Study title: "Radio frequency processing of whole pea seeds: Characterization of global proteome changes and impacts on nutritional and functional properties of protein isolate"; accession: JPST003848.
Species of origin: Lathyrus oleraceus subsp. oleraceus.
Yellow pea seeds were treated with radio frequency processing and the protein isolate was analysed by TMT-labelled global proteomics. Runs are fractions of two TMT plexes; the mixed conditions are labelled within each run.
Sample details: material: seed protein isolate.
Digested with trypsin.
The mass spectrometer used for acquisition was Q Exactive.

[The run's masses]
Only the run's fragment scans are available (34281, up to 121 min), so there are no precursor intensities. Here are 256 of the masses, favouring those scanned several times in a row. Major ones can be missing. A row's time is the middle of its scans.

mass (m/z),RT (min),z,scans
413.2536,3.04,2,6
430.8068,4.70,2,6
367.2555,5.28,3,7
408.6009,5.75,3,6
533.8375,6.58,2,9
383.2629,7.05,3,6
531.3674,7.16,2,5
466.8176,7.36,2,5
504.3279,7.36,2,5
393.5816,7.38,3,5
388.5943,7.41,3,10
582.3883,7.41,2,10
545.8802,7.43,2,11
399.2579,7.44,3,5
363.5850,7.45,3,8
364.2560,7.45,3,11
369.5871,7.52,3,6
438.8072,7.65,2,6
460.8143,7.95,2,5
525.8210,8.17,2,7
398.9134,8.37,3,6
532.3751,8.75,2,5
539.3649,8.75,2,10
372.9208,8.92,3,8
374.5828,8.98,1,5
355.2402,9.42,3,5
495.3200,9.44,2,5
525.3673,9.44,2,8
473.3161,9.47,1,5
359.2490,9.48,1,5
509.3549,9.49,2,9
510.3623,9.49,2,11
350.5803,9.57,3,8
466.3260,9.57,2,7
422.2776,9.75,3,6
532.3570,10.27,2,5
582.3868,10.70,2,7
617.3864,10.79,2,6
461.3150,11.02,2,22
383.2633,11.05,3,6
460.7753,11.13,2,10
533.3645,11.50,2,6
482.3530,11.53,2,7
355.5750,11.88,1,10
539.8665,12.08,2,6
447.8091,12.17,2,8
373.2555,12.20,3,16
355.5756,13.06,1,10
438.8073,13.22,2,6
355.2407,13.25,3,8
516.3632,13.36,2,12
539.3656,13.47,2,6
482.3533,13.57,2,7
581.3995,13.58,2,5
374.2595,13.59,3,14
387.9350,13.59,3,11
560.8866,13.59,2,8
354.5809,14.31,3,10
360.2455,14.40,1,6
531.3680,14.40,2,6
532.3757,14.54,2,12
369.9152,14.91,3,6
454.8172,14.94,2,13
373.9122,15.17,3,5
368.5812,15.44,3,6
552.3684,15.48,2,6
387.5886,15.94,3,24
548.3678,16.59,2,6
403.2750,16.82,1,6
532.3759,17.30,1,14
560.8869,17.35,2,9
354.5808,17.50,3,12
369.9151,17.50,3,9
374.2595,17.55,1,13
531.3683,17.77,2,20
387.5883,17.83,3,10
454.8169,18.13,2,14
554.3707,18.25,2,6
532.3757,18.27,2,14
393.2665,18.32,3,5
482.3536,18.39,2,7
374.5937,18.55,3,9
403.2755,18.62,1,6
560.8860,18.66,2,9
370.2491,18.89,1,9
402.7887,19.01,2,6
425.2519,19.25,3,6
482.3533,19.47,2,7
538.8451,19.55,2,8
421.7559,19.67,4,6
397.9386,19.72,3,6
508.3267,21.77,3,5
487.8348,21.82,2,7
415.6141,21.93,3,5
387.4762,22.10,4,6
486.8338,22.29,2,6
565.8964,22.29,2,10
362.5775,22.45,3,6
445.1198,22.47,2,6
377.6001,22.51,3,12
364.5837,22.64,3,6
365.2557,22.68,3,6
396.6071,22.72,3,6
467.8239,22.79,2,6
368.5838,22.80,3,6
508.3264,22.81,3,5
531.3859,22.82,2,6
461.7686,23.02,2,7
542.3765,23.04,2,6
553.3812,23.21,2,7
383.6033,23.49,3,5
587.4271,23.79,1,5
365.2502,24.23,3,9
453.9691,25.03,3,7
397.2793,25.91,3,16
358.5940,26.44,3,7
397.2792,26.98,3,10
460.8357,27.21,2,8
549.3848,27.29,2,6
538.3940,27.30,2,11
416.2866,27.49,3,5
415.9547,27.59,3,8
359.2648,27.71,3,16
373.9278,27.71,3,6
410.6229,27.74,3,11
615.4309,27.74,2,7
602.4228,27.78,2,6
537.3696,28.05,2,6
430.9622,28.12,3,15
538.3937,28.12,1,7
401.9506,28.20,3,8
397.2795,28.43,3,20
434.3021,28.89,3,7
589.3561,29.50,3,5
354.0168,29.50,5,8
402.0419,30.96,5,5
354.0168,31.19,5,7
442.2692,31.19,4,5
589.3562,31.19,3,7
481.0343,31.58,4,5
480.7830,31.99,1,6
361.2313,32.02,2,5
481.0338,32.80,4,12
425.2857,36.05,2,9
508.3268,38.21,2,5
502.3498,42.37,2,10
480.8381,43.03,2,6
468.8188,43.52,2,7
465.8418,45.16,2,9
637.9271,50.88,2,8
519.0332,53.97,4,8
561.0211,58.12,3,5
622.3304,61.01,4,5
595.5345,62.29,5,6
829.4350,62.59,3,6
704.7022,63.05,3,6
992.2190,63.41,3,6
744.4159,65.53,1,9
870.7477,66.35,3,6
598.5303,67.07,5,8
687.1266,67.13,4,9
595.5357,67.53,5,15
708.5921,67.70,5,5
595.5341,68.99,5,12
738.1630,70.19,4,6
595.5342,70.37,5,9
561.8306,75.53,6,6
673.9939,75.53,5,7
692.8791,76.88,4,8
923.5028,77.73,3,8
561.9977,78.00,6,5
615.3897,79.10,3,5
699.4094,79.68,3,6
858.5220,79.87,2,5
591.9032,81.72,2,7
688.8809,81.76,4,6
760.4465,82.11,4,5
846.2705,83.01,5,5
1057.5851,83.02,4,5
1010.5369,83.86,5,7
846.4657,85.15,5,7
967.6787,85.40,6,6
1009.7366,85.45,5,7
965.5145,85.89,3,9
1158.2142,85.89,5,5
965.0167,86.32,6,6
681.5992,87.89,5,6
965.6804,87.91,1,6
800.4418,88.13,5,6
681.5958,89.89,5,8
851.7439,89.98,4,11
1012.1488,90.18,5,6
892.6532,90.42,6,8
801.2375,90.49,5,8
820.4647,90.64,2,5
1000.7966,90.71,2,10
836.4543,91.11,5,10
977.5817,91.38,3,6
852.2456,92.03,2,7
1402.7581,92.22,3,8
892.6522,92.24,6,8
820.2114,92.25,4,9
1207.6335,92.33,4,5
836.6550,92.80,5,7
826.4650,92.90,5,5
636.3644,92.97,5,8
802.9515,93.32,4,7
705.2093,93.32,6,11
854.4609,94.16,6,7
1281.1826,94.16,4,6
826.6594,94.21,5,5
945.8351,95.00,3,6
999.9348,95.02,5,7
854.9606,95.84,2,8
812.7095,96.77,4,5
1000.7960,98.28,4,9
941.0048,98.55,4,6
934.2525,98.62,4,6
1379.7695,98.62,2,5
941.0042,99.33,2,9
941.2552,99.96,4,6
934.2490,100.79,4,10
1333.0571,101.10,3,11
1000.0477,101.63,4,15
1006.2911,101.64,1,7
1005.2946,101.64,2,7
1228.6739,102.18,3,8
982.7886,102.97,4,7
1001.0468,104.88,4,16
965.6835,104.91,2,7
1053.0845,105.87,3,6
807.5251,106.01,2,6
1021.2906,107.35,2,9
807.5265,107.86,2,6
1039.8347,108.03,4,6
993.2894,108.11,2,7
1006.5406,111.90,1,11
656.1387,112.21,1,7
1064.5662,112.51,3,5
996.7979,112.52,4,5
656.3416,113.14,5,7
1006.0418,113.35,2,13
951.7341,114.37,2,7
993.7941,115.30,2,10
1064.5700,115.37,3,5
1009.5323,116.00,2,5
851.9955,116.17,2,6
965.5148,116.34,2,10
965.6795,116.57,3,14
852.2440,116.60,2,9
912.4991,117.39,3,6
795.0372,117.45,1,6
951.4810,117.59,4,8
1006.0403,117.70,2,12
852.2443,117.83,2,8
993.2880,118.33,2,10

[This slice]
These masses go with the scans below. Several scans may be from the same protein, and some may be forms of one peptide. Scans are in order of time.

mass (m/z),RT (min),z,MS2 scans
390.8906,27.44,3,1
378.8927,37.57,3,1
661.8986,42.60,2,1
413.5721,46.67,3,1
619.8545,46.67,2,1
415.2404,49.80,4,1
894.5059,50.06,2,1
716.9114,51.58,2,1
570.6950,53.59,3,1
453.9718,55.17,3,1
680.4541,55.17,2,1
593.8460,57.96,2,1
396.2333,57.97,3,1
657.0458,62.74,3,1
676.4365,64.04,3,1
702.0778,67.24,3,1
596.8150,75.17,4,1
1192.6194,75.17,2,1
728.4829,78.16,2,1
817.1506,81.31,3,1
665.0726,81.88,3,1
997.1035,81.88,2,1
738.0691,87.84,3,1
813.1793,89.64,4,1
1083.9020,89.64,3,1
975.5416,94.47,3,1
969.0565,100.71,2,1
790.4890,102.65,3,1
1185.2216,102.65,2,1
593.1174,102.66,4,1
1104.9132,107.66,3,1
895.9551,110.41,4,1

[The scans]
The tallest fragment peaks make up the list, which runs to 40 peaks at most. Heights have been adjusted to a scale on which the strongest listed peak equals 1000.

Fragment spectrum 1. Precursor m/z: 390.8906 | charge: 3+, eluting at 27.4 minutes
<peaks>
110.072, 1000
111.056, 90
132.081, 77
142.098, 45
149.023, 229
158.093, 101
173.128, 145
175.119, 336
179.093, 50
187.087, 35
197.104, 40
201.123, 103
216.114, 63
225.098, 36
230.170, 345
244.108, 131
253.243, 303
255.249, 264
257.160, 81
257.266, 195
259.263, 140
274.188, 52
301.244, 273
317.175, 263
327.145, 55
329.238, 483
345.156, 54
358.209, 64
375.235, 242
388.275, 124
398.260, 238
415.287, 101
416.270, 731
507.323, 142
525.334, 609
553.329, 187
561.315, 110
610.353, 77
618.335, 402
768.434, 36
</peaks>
Candidates:
  [TMT6plex]-VSHGWTVR (99%)
Peaks accounted for: Imm-H 110.072, b2 416.270, a3 525.334, b1 329.238, y5 618.335, cleaved tag 230.170, y1 175.119, a1 301.244, y3 375.235, b2-H2O 398.260, b3 553.329, internal TV-CO 173.128, internal GW 244.108, a2 388.275, y4 561.315, internal TV 201.123, y1-NH3 158.093, y2-NH3 257.160, b4 610.353, y3-NH3 358.209, internal GW-CO 216.114, internal GWT-H2O 327.145, internal GWT 345.156, y2 274.188, internal SH-CO 197.104, internal SH 225.098

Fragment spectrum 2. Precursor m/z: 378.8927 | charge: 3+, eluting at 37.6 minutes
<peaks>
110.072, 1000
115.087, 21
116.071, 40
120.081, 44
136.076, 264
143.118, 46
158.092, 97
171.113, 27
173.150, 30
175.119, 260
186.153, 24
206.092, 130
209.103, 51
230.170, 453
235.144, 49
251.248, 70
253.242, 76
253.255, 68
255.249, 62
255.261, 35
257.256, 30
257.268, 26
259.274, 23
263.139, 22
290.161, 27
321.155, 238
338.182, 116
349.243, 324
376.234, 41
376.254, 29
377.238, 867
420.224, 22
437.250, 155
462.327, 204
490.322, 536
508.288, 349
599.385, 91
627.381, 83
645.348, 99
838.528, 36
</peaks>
Candidates:
  [TMT6plex]-FLHAVYR (99%)
Peaks accounted for: Imm-H 110.072, b1 377.238, b2 490.322, cleaved tag 230.170, y4 508.288, a1 349.243, Imm-Y 136.076, y1 175.119, y2-NH3 321.155, a2 462.327, y3 437.250, y2 338.182, y5 645.348, y1-NH3 158.092, a3 599.385, b3 627.381, internal HA 209.103, internal VY-CO 235.144, internal AV-CO 143.118, Imm-F 120.081, internal AV 171.113, y3-NH3 420.224, internal VY 263.139

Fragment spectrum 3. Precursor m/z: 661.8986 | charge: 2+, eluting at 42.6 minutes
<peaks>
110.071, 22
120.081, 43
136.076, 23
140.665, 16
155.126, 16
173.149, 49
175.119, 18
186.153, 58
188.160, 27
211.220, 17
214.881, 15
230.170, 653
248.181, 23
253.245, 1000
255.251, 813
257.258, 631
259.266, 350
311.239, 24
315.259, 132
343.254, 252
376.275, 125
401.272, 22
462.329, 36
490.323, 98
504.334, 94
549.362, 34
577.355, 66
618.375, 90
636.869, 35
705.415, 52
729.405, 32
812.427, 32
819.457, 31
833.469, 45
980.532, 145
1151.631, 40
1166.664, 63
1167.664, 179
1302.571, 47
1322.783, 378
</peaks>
Candidates:
  [TMT6plex]-LFSQNGAK[TMT6plex] (90%)
Peaks accounted for: cleaved tag 230.170, precursor 1322.783, b1 343.254, y7 980.532, a1 315.259, y1 376.275, b2 490.323, y3 504.334, y4 618.375, b3 577.355, b4 705.415, y6 833.469, Imm-F 120.081, a2 462.329, a3 549.362, y5-NH3 729.405, b5 819.457

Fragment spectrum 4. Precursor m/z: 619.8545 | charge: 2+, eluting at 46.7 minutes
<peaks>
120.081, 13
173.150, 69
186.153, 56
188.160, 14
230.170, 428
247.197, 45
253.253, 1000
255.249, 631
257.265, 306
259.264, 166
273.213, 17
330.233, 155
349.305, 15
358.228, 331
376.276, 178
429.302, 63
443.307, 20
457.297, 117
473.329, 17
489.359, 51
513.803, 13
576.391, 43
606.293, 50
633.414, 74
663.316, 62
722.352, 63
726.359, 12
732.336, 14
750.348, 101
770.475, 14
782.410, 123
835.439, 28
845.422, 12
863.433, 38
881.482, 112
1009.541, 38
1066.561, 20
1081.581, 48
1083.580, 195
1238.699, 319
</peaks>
Candidates:
  [+229.1629]-QVC[+45.9877]GSLK[+229.1629] (90%)
Peaks accounted for: cleaved tag 230.170, b1 358.228, precursor 1238.699, y1 376.276, a1 330.233, y5 782.410, b2 457.297, y6 881.482, b5 750.348, y4 633.414, a2 429.302, a5 722.352, b4 663.316, y2 489.359, b3 606.293, y3 576.391, b6 863.433, a6 835.439, b5-H2O 732.336, b6-H2O 845.422

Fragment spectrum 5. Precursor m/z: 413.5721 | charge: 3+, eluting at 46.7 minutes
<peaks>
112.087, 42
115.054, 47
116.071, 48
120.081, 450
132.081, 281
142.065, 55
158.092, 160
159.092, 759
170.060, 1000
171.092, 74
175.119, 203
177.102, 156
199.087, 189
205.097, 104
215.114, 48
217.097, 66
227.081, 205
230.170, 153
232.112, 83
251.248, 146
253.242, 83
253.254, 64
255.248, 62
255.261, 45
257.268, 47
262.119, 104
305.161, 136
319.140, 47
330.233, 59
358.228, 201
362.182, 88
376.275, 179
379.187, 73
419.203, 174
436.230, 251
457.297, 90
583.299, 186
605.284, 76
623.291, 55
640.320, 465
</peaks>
Same neutral mass as scan 4, in a different charge state and at about the same time. Recurring here: that scan's b1, b2 and y1.
Candidates:
  [+229.1629]-QVC[+45.9877]GSLK[+229.1629] (90%)
Peaks accounted for: b1 358.228, y1 376.275, cleaved tag 230.170, b2 457.297, a1 330.233

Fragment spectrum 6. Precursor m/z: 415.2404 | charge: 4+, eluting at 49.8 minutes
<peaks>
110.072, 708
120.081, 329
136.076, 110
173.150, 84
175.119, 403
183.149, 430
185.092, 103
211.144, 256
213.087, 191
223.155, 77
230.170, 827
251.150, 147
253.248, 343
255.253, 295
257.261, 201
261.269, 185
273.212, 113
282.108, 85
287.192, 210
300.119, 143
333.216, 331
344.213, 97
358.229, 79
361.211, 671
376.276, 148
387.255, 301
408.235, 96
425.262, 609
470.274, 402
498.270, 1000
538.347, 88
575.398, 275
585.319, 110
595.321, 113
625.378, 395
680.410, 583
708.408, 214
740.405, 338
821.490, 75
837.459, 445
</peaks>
Candidates:
  [TMT6plex]-MHPLLPDSLHLR (99%)
Peaks accounted for: b2 498.270, cleaved tag 230.170, Imm-H 110.072, b1 361.211, y3 425.262, a4 680.410, y7 837.459, internal PL-CO 183.149, y1 175.119, a2 470.274, y5 625.378, y6 740.405, a1 333.216, internal PL 211.144, b4 708.408, internal PD 213.087, internal LH 251.150, internal PDS 300.119, b3 595.321, internal PD-CO 185.092, y3-NH3 408.235, y4 538.347, internal PDS-H2O 282.108, internal LH-CO 223.155, b5 821.490

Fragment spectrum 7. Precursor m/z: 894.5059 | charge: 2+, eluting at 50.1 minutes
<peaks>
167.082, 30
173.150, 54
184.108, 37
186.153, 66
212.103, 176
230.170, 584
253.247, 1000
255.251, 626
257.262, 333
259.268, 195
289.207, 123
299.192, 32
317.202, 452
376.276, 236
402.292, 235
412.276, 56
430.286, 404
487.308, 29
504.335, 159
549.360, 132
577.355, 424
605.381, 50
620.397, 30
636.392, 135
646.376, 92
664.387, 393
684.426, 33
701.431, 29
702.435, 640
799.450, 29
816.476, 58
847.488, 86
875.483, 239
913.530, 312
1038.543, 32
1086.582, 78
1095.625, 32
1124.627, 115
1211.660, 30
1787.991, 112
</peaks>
Candidates:
  [TMT6plex]-SIFSPNPNPTQK[TMT6plex] (99%)
Peaks accounted for: y4 702.435, cleaved tag 230.170, b1 317.202, b3 577.355, b2 430.286, b4 664.387, y6 913.530, b6 875.483, y1 376.276, a2 402.292, internal PN 212.103, y2 504.335, a4 636.392, a3 549.360, a1 289.207, y8 1124.627, b4-H2O 646.376, a6 847.488, b8 1086.582, y5 816.476, b2-H2O 412.276, y3 605.381, internal PN-CO 184.108, y4-H2O 684.426, y9 1211.660, y5-NH3 799.450, y2-NH3 487.308

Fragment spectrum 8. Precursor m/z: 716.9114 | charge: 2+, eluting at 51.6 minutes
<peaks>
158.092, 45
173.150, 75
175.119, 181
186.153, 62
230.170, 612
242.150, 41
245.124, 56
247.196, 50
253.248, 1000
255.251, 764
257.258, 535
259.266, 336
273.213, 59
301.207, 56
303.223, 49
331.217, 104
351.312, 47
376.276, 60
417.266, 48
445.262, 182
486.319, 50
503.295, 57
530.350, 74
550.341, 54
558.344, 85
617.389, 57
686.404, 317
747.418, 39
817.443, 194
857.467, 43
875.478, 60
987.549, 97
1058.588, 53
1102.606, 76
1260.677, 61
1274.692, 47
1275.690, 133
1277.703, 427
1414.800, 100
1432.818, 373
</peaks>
Candidates:
  [TMT6plex]-TNIQMIGAISR (99%)
Peaks accounted for: cleaved tag 230.170, precursor 1432.818, b4 686.404, b5 817.443, b2 445.262, y1 175.119, b1 331.217, b7 987.549, b3 558.344, y10 1102.606, a3 530.350, y8 875.478, y5 503.295, y2-NH3 245.124, b8 1058.588, a1 303.223, a2 417.266, y1-NH3 158.092, y8-H2O 857.467, internal IGA 242.150, y7 747.418

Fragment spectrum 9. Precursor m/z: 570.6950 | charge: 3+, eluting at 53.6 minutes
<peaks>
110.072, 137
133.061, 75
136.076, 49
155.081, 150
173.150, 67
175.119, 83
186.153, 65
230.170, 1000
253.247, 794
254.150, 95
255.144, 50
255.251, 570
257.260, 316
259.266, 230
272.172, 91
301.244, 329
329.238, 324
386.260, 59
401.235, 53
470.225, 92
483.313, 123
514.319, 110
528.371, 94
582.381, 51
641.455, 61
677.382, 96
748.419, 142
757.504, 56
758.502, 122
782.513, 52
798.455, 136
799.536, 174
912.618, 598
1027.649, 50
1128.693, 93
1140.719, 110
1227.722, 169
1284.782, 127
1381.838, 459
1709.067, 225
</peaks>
Candidates:
  [TMT6plex]-VPGVTDIGLK[TMT6plex]PR (99%)
Peaks accounted for: cleaved tag 230.170, y6 912.618, y11 1381.838, a1 301.244, b1 329.238, y5 799.536, b6 798.455, y10 1284.782, b3 483.313, internal PGV 254.150, internal GLK[TMT6plex] 528.371, y8 1128.693, internal PGVTD 470.225, y2 272.172, y1 175.119, internal IGLK[TMT6plex] 641.455, y5-NH3 782.513, b4 582.381, y7 1027.649, y2-NH3 255.144

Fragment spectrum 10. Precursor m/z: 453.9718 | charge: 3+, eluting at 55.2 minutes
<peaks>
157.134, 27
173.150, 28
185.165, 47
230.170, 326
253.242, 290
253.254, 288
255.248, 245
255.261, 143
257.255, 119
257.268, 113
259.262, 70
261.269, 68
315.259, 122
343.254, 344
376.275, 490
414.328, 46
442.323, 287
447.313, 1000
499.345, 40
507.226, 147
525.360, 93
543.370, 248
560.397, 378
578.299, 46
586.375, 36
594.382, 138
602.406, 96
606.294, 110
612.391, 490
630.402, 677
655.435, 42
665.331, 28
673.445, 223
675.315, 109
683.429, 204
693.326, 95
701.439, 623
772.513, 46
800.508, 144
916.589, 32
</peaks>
Candidates:
  [TMT6plex]-LVTSAVIAK[TMT6plex] (99%)
Peaks accounted for: y2 447.313, b4 630.402, b5 701.439, y1 376.275, b4-H2O 612.391, y3 560.397, b1 343.254, cleaved tag 230.170, b2 442.323, b3 543.370, a5 673.445, b5-H2O 683.429, b6 800.508, a1 315.259, a4 602.406, b3-H2O 525.360, a6 772.513, a2 414.328

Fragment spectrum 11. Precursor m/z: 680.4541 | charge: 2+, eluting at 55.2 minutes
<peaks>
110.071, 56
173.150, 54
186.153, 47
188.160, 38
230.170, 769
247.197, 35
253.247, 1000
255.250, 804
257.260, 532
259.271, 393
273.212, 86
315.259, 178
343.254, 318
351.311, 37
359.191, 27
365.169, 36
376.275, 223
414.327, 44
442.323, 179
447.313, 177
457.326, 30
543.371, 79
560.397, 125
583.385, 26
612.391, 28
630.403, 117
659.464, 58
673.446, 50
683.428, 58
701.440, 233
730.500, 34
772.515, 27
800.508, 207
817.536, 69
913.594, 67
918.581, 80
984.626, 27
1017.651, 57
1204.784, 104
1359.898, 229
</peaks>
The same neutral mass as scan 10, in a different charge state and at about the same time. Recurring here: that scan's b2, b3, b4, b5, b6, y1, y2 and y3.
Candidates:
  [TMT6plex]-LVTSAVIAK[TMT6plex] (99%)
Peaks accounted for: cleaved tag 230.170, b1 343.254, b5 701.440, precursor 1359.898, y1 376.275, b6 800.508, b2 442.323, a1 315.259, y2 447.313, y3 560.397, b4 630.403, y7 918.581, b3 543.371, y6 817.536, b7 913.594, y4 659.464, b5-H2O 683.428, y8 1017.651, a5 673.446, a2 414.327, y5 730.500, b4-H2O 612.391, b8 984.626, a6 772.515, internal VTSA 359.191

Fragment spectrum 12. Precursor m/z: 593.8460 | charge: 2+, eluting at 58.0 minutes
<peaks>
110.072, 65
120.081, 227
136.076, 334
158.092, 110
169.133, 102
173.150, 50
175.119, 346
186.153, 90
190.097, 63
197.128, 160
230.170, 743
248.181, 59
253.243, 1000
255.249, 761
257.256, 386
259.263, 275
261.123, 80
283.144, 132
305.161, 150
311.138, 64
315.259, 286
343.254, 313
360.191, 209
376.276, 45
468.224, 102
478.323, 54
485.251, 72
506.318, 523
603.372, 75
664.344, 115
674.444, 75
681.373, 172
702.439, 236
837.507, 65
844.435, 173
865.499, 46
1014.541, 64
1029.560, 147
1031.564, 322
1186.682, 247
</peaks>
Candidates:
  [TMT6plex]-IYPVYFR (99%)
Peaks accounted for: cleaved tag 230.170, b2 506.318, y1 175.119, Imm-Y 136.076, b1 343.254, a1 315.259, precursor 1186.682, b4 702.439, Imm-F 120.081, internal YPV 360.191, y6 844.435, y5 681.373, y2-NH3 305.161, y5-NH3 664.344, y1-NH3 158.092, y3-NH3 468.224, a4 674.444, b3 603.372, y3 485.251, a5 837.507, a2 478.323, b5 865.499

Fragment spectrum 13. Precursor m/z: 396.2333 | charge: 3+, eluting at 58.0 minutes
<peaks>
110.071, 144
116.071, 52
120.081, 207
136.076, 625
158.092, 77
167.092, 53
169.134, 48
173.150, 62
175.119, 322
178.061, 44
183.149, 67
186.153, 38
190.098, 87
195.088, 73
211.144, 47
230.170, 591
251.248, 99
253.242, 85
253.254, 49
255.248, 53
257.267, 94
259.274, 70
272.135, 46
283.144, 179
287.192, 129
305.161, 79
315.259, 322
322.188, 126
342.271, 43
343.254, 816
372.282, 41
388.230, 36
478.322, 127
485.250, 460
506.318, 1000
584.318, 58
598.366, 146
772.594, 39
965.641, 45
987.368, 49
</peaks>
Same neutral mass as scan 12, in a different charge state and at about the same time. The peaks in common include scan 12's b1, b2, y1 and y3.
Candidates:
  [TMT6plex]-IYPVYFR (99%)
Peaks accounted for: b2 506.318, b1 343.254, Imm-Y 136.076, cleaved tag 230.170, y3 485.250, y1 175.119, a1 315.259, Imm-F 120.081, a2 478.322, y2 322.188, y2-NH3 305.161, y1-NH3 158.092, y4 584.318

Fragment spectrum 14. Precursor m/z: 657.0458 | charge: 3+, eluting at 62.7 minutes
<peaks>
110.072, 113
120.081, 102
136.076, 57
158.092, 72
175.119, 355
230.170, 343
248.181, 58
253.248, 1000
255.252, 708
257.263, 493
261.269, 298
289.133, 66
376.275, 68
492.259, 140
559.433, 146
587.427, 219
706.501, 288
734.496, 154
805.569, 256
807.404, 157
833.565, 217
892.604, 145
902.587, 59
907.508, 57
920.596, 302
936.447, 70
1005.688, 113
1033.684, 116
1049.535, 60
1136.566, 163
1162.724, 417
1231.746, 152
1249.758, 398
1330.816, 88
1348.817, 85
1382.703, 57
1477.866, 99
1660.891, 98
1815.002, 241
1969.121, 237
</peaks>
Candidates:
  [TMT6plex]-K[TMT6plex]FVSLESVESVMR (99%)
Peaks accounted for: b6 1162.724, b7 1249.758, y1 175.119, cleaved tag 230.170, b4 920.596, a2 706.501, a3 805.569, precursor 1969.121, b1 587.427, b3 833.565, y10 1136.566, y7 807.404, b2 734.496, b7-H2O 1231.746, a1 559.433, a4 892.604, y4 492.259, b5 1033.684, a5 1005.688, Imm-F 120.081, b9 1477.866, b8-H2O 1330.816, b8 1348.817, y1-NH3 158.092, y8 936.447, y2-NH3 289.133, y9 1049.535, b4-H2O 902.587, y12 1382.703

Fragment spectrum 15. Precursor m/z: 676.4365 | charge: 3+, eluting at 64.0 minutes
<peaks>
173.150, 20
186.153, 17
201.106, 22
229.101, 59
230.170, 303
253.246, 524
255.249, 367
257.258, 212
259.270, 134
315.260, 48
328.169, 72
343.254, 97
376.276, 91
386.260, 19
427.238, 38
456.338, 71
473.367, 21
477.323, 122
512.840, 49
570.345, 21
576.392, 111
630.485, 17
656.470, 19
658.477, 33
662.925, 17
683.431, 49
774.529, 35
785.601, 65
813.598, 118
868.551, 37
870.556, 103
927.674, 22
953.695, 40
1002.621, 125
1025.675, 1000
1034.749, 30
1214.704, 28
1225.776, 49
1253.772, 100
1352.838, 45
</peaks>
Candidates:
  [TMT6plex]-LLK[TMT6plex]PDPMVVVTK[TMT6plex] (99%)
Peaks accounted for: b5 1025.675, cleaved tag 230.170, y7 1002.621, y2 477.323, b3 813.598, y3 576.392, b7 1253.772, b1 343.254, y1 376.276, internal PMV 328.169, b2 456.338, a3 785.601, internal PM 229.101, a7 1225.776, internal LK[TMT6plex]PD 683.431, a1 315.260, b8 1352.838, internal PMVV 427.238, y5 774.529, y9 1214.704, internal PM-CO 201.106, internal K[TMT6plex]PD 570.345

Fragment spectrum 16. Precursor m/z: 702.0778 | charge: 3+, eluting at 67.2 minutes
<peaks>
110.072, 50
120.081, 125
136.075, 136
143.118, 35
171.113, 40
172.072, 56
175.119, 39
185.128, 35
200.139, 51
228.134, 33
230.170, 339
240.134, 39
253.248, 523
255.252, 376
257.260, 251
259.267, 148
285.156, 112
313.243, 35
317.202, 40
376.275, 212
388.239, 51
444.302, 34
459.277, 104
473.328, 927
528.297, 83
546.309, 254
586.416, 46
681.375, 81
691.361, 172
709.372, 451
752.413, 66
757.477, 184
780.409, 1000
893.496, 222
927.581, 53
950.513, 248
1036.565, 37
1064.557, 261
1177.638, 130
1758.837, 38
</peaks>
Candidates:
  [TMT6plex]-SAASYALGNIAVGNLPK[TMT6plex] (99%)
Peaks accounted for: b6 780.409, y2 473.328, b5 709.372, cleaved tag 230.170, b9 1064.557, b4 546.309, b8 950.513, b7 893.496, y1 376.275, y5 757.477, b5-H2O 691.361, Imm-Y 136.075, b10 1177.638, internal LGN 285.156, b3 459.277, b4-H2O 528.297, a5 681.375, a6 752.413, internal GN 172.072, y7 927.581, b2 388.239, internal NI-CO 200.139, y3 586.416, b1 317.202, internal LG 171.113, a9 1036.565, internal LG-CO 143.118, internal AL 185.128, internal NI 228.134

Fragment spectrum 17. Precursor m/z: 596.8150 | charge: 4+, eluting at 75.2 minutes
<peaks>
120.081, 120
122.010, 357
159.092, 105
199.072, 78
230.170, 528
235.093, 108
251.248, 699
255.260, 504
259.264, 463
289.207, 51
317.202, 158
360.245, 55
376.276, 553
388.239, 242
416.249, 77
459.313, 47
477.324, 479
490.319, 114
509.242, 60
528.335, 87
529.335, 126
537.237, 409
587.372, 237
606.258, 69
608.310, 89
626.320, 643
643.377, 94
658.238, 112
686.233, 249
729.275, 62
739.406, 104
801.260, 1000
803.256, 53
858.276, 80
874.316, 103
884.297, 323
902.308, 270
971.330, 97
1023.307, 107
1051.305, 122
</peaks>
Candidates:
  [TMT6plex]-WLNSSSAFSVWDTSPNK[TMT6plex] (90%)
Peaks accounted for: y1 376.276, cleaved tag 230.170, y3 587.372, b2 529.335, Imm-F 120.081, y2 490.319, Imm-W 159.092, b3 643.377, b1 416.249

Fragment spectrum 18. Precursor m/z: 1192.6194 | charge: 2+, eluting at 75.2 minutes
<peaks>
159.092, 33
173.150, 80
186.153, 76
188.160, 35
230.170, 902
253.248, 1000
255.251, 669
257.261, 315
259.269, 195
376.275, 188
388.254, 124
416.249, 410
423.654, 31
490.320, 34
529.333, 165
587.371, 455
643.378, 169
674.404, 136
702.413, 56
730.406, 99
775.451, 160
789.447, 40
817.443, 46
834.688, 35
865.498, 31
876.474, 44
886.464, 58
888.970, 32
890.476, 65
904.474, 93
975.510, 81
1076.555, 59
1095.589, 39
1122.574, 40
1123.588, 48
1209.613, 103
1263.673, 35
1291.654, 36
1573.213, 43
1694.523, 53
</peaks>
Same neutral mass as scan 17, in a different charge state and at about the same time. Recurring here: scan 17's b1, b2, b3, y1, y2 and y3.
Candidates:
  [TMT6plex]-WLNSSSAFSVWDTSPNK[TMT6plex] (99%)
Peaks accounted for: cleaved tag 230.170, y3 587.371, b1 416.249, y1 376.275, b3 643.378, b2 529.333, y5 775.451, y4 674.404, a1 388.254, b9 1209.613, b4 730.406, b6 904.474, b7 975.510, y6 890.476, y7 1076.555, b6-H2O 886.464, a4 702.413, b5 817.443, a6 876.474, b8 1122.574, a5 789.447, b10-NH3 1291.654, y2 490.320, Imm-W 159.092

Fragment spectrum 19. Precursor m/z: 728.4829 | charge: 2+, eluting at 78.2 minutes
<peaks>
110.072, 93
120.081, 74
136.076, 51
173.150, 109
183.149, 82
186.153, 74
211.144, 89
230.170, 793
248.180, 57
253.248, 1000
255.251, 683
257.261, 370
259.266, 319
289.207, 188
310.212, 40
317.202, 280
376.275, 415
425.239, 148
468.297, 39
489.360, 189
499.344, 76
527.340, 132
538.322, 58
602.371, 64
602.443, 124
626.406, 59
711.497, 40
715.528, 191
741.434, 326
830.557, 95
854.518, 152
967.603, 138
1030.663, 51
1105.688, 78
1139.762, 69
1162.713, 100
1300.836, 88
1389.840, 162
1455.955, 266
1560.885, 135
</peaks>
Candidates:
  [TMT6plex]-SPLVDLLIK[TMT6plex] (99%)
Peaks accounted for: cleaved tag 230.170, y1 376.275, b5 741.434, b1 317.202, precursor 1455.955, y4 715.528, y2 489.360, a1 289.207, b6 854.518, internal PLVD 425.239, b7 967.603, b3 527.340, y3 602.443, y5 830.557, a3 499.344, y8 1139.762, b4 626.406, internal PLVDL 538.322, internal PLV 310.212

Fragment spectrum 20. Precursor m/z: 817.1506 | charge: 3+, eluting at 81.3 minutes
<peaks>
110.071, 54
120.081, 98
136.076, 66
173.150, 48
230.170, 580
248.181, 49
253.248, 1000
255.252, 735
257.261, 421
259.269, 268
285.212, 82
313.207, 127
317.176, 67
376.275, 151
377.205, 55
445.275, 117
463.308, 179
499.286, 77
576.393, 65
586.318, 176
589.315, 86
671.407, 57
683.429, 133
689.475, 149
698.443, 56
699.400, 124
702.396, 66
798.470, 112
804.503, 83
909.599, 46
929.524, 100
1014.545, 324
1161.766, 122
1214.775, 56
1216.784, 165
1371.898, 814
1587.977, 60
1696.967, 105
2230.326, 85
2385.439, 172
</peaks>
Candidates:
  [TMT6plex]-M[Oxidation]WSIVTDPIK[TMT6plex]DLISK[TMT6plex] (99%)
Peaks accounted for: y8 1371.898, cleaved tag 230.170, b7-CH4SO 1014.545, y2 463.308, b3-CH4SO 586.318, y1 376.275, y4 689.475, internal DPIK[TMT6plex] 683.429, b4-CH4SO 699.400, y6 1161.766, b5-CH4SO 798.470, b11-CH4SO 1696.967, y5 804.503, b2-CH4SO 499.286, y3 576.393, y10 1587.977, b1 377.205, internal PIK[TMT6plex]DLI 909.599

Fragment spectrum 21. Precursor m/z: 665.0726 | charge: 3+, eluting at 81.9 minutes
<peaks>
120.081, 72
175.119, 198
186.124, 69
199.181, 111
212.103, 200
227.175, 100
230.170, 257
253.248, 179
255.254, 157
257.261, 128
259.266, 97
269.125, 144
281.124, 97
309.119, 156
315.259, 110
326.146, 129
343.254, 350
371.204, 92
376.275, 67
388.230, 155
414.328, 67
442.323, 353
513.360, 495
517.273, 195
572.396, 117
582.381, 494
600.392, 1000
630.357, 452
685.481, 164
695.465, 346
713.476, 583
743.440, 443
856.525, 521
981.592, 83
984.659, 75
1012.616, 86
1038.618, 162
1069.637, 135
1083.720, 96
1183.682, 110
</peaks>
Candidates:
  [TMT6plex]-LVASLPNGGVLLLENVR (99%)
Peaks accounted for: b4 600.392, b5 713.476, y7 856.525, b3 513.360, b4-H2O 582.381, y5 630.357, y6 743.440, b2 442.323, b1 343.254, b5-H2O 695.465, cleaved tag 230.170, internal PN 212.103, y1 175.119, y4 517.273, a5 685.481, b9 1038.618, y3 388.230, internal PNG 269.125, y10 1069.637, internal PNGG 326.146, a4 572.396, internal LL-CO 199.181, a1 315.259, y11 1183.682, internal LL 227.175, y3-NH3 371.204, y9 1012.616, b8 981.592, a2 414.328

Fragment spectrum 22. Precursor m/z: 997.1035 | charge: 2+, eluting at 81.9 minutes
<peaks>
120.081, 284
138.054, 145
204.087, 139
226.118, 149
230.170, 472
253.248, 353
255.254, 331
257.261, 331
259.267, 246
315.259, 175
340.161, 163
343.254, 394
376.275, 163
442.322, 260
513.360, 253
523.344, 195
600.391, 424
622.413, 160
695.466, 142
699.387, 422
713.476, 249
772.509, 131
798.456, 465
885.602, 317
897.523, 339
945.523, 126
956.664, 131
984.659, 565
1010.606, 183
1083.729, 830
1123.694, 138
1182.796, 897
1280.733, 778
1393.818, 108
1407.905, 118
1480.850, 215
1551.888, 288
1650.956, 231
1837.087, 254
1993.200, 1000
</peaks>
The same neutral mass as scan 21, in a different charge state and at about the same time. The peaks in common include that scan's b1, b2, b3, b4 and b5.
Candidates:
  [TMT6plex]-LVASLPNGGVLLLENVR (90%)
Peaks accounted for: precursor 1993.200, y12 1280.733, cleaved tag 230.170, b4 600.391, b1 343.254, y15 1551.888, b2 442.322, b3 513.360, b5 713.476, y16 1650.956, y14 1480.850, a1 315.259, b5-H2O 695.466, y13 1393.818

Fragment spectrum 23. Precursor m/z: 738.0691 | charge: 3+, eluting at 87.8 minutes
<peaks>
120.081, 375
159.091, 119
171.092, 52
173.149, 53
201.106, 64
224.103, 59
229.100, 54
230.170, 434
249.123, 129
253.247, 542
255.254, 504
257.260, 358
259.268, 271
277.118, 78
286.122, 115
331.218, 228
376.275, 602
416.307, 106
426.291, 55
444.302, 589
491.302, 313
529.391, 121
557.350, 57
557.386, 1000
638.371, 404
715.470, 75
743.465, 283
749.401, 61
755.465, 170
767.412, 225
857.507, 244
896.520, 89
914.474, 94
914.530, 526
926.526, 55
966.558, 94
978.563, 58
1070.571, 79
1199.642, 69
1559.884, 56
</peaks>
Candidates:
  [TMT6plex]-TIIWNGPMGVFEFDK[TMT6plex] (99%)
Peaks accounted for: b3 557.386, y1 376.275, b2 444.302, b6 914.530, cleaved tag 230.170, y3 638.371, Imm-F 120.081, y2 491.302, b4 743.465, b5 857.507, b1 331.218, y4 767.412, internal FE-CO 249.123, a3 529.391, Imm-W 159.091, internal GPM 286.122, a2 416.307, y5 914.474, b6-H2O 896.520, y7 1070.571, internal FE 277.118, a4 715.470, b9 1199.642, internal PM-CO 201.106, y4-H2O 749.401, b2-H2O 426.291, internal PM 229.100

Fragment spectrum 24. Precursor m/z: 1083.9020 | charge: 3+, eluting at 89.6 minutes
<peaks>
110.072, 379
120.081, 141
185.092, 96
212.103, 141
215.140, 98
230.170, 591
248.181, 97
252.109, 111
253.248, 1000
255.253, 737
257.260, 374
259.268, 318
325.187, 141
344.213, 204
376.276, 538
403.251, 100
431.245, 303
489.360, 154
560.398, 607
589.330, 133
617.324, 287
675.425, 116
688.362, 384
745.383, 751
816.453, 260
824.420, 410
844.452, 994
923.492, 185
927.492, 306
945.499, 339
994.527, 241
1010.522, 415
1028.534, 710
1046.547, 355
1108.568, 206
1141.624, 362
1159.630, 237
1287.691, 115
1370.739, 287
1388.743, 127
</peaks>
Candidates:
  [+229.1629]-NSWAGVTTLQTLFVQEHNAVC[+45.9877]DALK[+229.1629] (90%)
Peaks accounted for: b6 844.452, b5 745.383, b8-H2O 1028.534, y3 560.398, cleaved tag 230.170, y1 376.276, y5 824.420, b4 688.362, Imm-H 110.072, b9-H2O 1141.624, b8 1046.547, b7 945.499, b7-H2O 927.492, b2 431.245, b3 617.324, b11-H2O 1370.739, a6 816.453, y7 994.527, b9 1159.630, y8 1108.568, b1 344.213, y6 923.492, y2 489.360, Imm-F 120.081, a3 589.330, b11 1388.743, y4 675.425, b10 1287.691, internal HN 252.109, a2 403.251, internal TL 215.140

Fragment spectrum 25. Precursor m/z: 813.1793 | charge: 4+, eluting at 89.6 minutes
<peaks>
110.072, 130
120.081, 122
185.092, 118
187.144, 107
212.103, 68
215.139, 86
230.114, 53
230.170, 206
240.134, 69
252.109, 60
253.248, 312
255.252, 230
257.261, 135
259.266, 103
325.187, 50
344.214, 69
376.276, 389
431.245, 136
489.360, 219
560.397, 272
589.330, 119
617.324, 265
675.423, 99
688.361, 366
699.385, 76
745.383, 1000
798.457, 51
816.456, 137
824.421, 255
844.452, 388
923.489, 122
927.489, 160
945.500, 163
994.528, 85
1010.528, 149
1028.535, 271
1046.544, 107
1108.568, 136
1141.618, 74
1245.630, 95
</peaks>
Same neutral mass as scan 24, in a different charge state and at about the same time. Shared peaks include scan 24's y1, y2, y3, y4, y5, y6, y7 and y8.
Candidates:
  [+229.1629]-NSWAGVTTLQTLFVQEHNAVC[+45.9877]DALK[+229.1629] (90%)
Peaks accounted for: b5 745.383, y1 376.276, b6 844.452, b4 688.361, y3 560.397, b8-H2O 1028.535, b3 617.324, y5 824.421, y2 489.360, cleaved tag 230.170, b7 945.500, b7-H2O 927.489, a6 816.456, y8 1108.568, b2 431.245, Imm-H 110.072, y6 923.489, Imm-F 120.081, a3 589.330, b8 1046.544, internal TL-CO 187.144, y4 675.423, y9 1245.630, internal TL 215.139, y7 994.528, b9-H2O 1141.618, b1 344.214, internal QT-H2O 212.103, internal HN 252.109, internal QT 230.114

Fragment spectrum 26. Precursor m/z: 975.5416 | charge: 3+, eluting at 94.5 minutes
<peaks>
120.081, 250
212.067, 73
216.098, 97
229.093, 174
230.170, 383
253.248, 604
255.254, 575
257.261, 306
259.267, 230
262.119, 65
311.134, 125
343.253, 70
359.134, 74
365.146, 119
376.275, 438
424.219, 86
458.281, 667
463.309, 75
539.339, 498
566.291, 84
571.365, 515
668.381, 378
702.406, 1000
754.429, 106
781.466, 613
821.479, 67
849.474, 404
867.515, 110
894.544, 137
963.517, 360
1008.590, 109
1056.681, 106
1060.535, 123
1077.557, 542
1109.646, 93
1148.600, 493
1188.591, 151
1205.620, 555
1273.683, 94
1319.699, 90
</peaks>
Candidates:
  [TMT6plex]-LDIMFNNAGILGVNNTNILEYK[TMT6plex] (99%)
Peaks accounted for: b4 702.406, b2 458.281, y4 781.466, b9 1205.620, b7 1077.557, b3 571.365, y2 539.339, b8 1148.600, y1 376.275, b5 849.474, cleaved tag 230.170, y3 668.381, b6 963.517, Imm-F 120.081, internal NN 229.093, b9-NH3 1188.591, y5 894.544, b7-NH3 1060.535, y6 1008.590, internal NT 216.098, y7 1109.646, b1 343.253, a5 821.479, internal FN 262.119

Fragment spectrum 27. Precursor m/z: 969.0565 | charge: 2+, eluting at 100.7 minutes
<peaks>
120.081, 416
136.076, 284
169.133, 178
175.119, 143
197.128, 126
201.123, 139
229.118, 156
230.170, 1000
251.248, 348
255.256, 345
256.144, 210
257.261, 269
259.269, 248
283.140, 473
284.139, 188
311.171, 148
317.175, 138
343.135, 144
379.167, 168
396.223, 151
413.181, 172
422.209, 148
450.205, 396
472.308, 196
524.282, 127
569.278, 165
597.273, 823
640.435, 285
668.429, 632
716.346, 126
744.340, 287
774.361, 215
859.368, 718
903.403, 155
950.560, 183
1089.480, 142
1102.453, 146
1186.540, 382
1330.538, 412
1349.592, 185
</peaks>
Candidates: no confident match

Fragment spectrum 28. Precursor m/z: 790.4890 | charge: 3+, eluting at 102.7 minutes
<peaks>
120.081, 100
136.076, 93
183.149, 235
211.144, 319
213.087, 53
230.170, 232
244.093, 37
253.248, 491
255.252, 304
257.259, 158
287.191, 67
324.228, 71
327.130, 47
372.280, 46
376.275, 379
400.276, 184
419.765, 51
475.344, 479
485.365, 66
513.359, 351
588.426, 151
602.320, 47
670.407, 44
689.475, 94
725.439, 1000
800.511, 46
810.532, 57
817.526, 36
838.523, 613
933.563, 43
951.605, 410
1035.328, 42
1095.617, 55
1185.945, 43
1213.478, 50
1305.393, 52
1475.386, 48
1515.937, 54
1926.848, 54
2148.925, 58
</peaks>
Candidates:
  [TMT6plex]-GLLPDLLPLLYDQTIVK[TMT6plex] (99%)
Peaks accounted for: b5 725.439, b6 838.523, y2 475.344, b7 951.605, y1 376.275, b3 513.359, internal LP 211.144, internal LP-CO 183.149, cleaved tag 230.170, b2 400.276, y3 588.426, y4 689.475, Imm-Y 136.076, internal LLP 324.228, b1 287.191, a3 485.365, a6 810.532, y7 1095.617, internal PD 213.087, internal PLLYD 602.320, y5-NH3 800.511, a2 372.280, internal DQ 244.093, y5 817.526

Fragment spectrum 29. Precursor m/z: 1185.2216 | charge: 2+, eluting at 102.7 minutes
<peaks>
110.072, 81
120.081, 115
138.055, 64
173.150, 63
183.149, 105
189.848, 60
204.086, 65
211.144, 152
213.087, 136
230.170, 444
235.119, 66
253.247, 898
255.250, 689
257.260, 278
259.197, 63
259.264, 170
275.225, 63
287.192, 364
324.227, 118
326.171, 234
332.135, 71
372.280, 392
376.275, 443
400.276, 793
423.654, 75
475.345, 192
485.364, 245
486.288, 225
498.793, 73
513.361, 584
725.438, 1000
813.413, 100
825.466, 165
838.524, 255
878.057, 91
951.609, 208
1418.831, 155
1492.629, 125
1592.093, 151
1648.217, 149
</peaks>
Same neutral mass as scan 28, at another charge and at about the same time. The peaks in common include that scan's b1, b2, b3, b5, b6, b7, y1 and y2.
Candidates:
  [TMT6plex]-GLLPDLLPLLYDQTIVK[TMT6plex] (90%)
Peaks accounted for: b5 725.438, b2 400.276, b3 513.361, cleaved tag 230.170, y1 376.275, a2 372.280, b1 287.192, b6 838.524, a3 485.364, internal LPD 326.171, b7 951.609, y2 475.345, internal LP 211.144, internal PD 213.087, internal LLP 324.227, internal LP-CO 183.149, a1 259.197

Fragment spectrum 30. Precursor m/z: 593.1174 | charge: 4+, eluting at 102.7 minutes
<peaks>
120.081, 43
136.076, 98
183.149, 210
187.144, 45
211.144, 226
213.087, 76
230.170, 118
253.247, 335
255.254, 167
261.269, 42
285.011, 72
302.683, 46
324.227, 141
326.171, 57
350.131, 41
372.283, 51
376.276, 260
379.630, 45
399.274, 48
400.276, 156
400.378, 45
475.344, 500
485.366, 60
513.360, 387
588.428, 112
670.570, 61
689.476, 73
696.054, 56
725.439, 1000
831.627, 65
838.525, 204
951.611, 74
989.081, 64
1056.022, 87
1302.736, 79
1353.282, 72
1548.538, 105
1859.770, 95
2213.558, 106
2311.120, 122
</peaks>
Same neutral mass as scan 28, in a different charge state and at about the same time. Recurring here: scan 28's b3, b5, b6, b7, y1, y2, y3 and y4.
Candidates:
  [TMT6plex]-GLLPDLLPLLYDQTIVK[TMT6plex] (99%)
Peaks accounted for: b5 725.439, y2 475.344, b3 513.360, y1 376.276, internal LP 211.144, internal LP-CO 183.149, b6 838.525, b2 400.276, internal LLP 324.227, cleaved tag 230.170, y3 588.428, Imm-Y 136.076, internal PD 213.087, b7 951.611, y4 689.476, a3 485.366, internal LPD 326.171, a2 372.283

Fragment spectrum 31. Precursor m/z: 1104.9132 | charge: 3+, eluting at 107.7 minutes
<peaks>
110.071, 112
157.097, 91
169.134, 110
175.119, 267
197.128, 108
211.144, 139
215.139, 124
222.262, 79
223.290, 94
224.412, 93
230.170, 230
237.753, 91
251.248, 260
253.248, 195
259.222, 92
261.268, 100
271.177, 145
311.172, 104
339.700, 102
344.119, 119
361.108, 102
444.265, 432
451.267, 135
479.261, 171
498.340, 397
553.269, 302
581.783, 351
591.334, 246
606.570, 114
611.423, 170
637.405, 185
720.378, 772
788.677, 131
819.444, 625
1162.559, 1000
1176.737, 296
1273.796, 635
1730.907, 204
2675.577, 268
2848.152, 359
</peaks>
Candidates:
  [+229.1629]-VDFEVGNDGVAVITMC[+45.9877]NPPVNALALPIIR (90%)
Peaks accounted for: b9 1162.559, b4 720.378, y12 1273.796, b5 819.444, b2 444.265, y4 498.340, y11 1176.737, y1 175.119, b3 591.334, cleaved tag 230.170, y12++ 637.405, internal PPVNA 479.261, y5 611.423, y2-NH3 271.177, internal LP 211.144, internal IT 215.139, internal GNDG 344.119, internal PV-CO 169.134, internal PV 197.128, internal PVN 311.172, internal VG 157.097

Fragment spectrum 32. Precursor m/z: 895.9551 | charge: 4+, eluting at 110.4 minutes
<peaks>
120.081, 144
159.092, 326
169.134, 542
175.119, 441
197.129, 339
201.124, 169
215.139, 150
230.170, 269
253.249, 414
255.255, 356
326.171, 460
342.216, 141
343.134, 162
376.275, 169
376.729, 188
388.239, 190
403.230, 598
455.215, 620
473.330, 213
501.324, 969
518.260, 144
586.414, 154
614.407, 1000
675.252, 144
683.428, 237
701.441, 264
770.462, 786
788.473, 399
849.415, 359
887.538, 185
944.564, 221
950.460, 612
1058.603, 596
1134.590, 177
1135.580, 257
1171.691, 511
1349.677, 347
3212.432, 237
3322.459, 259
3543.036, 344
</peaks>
Candidates:
  [+229.1629]-TGLISSVGNLC[+45.9877]APVEEWTVGGTALTSLMDVER (90%)
Peaks accounted for: b4 614.407, b3 501.324, b6-H2O 770.462, internal PVEE 455.215, y8 950.460, y3 403.230, b9 1058.603, internal PV-CO 169.134, b10 1171.691, internal PVE 326.171, y1 175.119, b6 788.473, y7 849.415, y13 1349.677, internal PV 197.129, Imm-W 159.092, cleaved tag 230.170, b5 701.441, b5-H2O 683.428, b8 944.564, a3 473.330, b2 388.239, b7 887.538, y10 1134.590, internal IS 201.124, a4 586.414, internal LT 215.139, y4 518.260

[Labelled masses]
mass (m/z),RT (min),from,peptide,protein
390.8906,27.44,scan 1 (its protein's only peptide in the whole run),[TMT6plex]-VSHGWTVR,Dienelactone hydrolase domain-containing protein (A0A9D4XAN3) (rests on one peptide)
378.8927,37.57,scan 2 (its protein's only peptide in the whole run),[TMT6plex]-FLHAVYR,Lactoylglutathione lyase (A0A9D5BP87) (rests on one peptide)
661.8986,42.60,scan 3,[TMT6plex]-LFSQNGAK[TMT6plex],Secoisolariciresinol dehydrogenase-like (A0A9D4VR44)
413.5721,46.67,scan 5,[+229.1629]-QVC[+45.9877]GSLK[+229.1629],ATPA
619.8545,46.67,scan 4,[+229.1629]-QVC[+45.9877]GSLK[+229.1629],ATPA
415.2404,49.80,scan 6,[TMT6plex]-MHPLLPDSLHLR,alphaDOX1
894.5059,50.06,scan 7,[TMT6plex]-SIFSPNPNPTQK[TMT6plex],TMEM205-like domain-containing protein (A0A9D4ZYX6)
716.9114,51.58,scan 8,[TMT6plex]-TNIQMIGAISR,Cullin-associated NEDD8-dissociated protein 1 (A0A9D4X8W1)
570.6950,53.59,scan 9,[TMT6plex]-VPGVTDIGLK[TMT6plex]PR,Altered inheritance of mitochondria protein 1 (A0A9D5BC66)
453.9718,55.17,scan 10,[TMT6plex]-LVTSAVIAK[TMT6plex],alphaDOX1
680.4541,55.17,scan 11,[TMT6plex]-LVTSAVIAK[TMT6plex],alphaDOX1
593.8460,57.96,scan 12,[TMT6plex]-IYPVYFR,TMEM205-like domain-containing protein (A0A9D4ZYX6)
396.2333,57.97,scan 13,[TMT6plex]-IYPVYFR,TMEM205-like domain-containing protein (A0A9D4ZYX6)
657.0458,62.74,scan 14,[TMT6plex]-K[TMT6plex]FVSLESVESVMR,TMEM205-like domain-containing protein (A0A9D4ZYX6)
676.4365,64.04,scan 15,[TMT6plex]-LLK[TMT6plex]PDPMVVVTK[TMT6plex],alphaDOX1
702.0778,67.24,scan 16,[TMT6plex]-SAASYALGNIAVGNLPK[TMT6plex],Cullin-associated NEDD8-dissociated protein 1 (A0A9D4X8W1)
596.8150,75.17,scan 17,[TMT6plex]-WLNSSSAFSVWDTSPNK[TMT6plex],alphaDOX1
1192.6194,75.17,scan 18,[TMT6plex]-WLNSSSAFSVWDTSPNK[TMT6plex],alphaDOX1
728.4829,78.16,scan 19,[TMT6plex]-SPLVDLLIK[TMT6plex],Altered inheritance of mitochondria protein 1 (A0A9D5BC66)
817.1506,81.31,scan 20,[TMT6plex]-M[Oxidation]WSIVTDPIK[TMT6plex]DLISK[TMT6plex],alphaDOX1
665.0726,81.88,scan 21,[TMT6plex]-LVASLPNGGVLLLENVR,Phosphoglycerate kinase (A0A9D5B9J8)
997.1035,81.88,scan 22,[TMT6plex]-LVASLPNGGVLLLENVR,Phosphoglycerate kinase (A0A9D5B9J8)
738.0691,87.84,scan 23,[TMT6plex]-TIIWNGPMGVFEFDK[TMT6plex],Phosphoglycerate kinase (A0A9D5B9J8)
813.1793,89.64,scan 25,[+229.1629]-NSWAGVTTLQTLFVQEHNAVC[+45.9877]DALK[+229.1629],alphaDOX1
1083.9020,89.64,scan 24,[+229.1629]-NSWAGVTTLQTLFVQEHNAVC[+45.9877]DALK[+229.1629],alphaDOX1
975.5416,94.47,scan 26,[TMT6plex]-LDIMFNNAGILGVNNTNILEYK[TMT6plex],Secoisolariciresinol dehydrogenase-like (A0A9D4VR44)
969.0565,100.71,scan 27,no label,-
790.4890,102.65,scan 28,[TMT6plex]-GLLPDLLPLLYDQTIVK[TMT6plex],Cullin-associated NEDD8-dissociated protein 1 (A0A9D4X8W1)
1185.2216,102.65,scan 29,[TMT6plex]-GLLPDLLPLLYDQTIVK[TMT6plex],Cullin-associated NEDD8-dissociated protein 1 (A0A9D4X8W1)
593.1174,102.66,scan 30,[TMT6plex]-GLLPDLLPLLYDQTIVK[TMT6plex],Cullin-associated NEDD8-dissociated protein 1 (A0A9D4X8W1)
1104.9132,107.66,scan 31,[+229.1629]-VDFEVGNDGVAVITMC[+45.9877]NPPVNALALPIIR,Altered inheritance of mitochondria protein 1 (A0A9D5BC66)
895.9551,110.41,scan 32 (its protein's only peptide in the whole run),[+229.1629]-TGLISSVGNLC[+45.9877]APVEEWTVGGTALTSLMDVER,PFP-BETA (rests on one peptide)

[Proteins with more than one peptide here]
- Scans 3 and 26: 2 peptides of Secoisolariciresinol dehydrogenase-like (KIW84_074374, A0A9D4VR44). These scans cover residues 35-42 and 92-113 of its 271 residues.
- Scans 6, 10, 11, 15, 17, 18, 20, 24 and 25: 6 peptides of Alpha-dioxygenase PIOX (alphaDOX1, Q5GQ66). These scans cover residues 1-15, 130-141, 271-295, 312-320, 392-403 and 615-631 of its 643 residues.
- Scans 7, 12, 13 and 14: 3 peptides of TMEM205-like domain-containing protein (KIW84_074683, A0A9D4ZYX6). These scans cover residues 106-117, 319-331 and 372-378 of its 539 residues.
- Scans 8, 16, 28, 29 and 30: 3 peptides of Cullin-associated NEDD8-dissociated protein 1 (KIW84_040019, A0A9D4X8W1). These scans cover residues 229-239, 870-886 and 1042-1058 of its 1218 residues.
- Scans 9, 19 and 31: 3 peptides of Altered inheritance of mitochondria protein 1 (KIW84_011109, A0A9D5BC66). These scans cover residues 6-34, 293-304 and 559-567 of its 722 residues.
- Scans 21, 22 and 23: 2 peptides of Phosphoglycerate kinase (KIW84_010283, A0A9D5B9J8). These scans cover residues 180-196 and 391-405 of its 480 residues.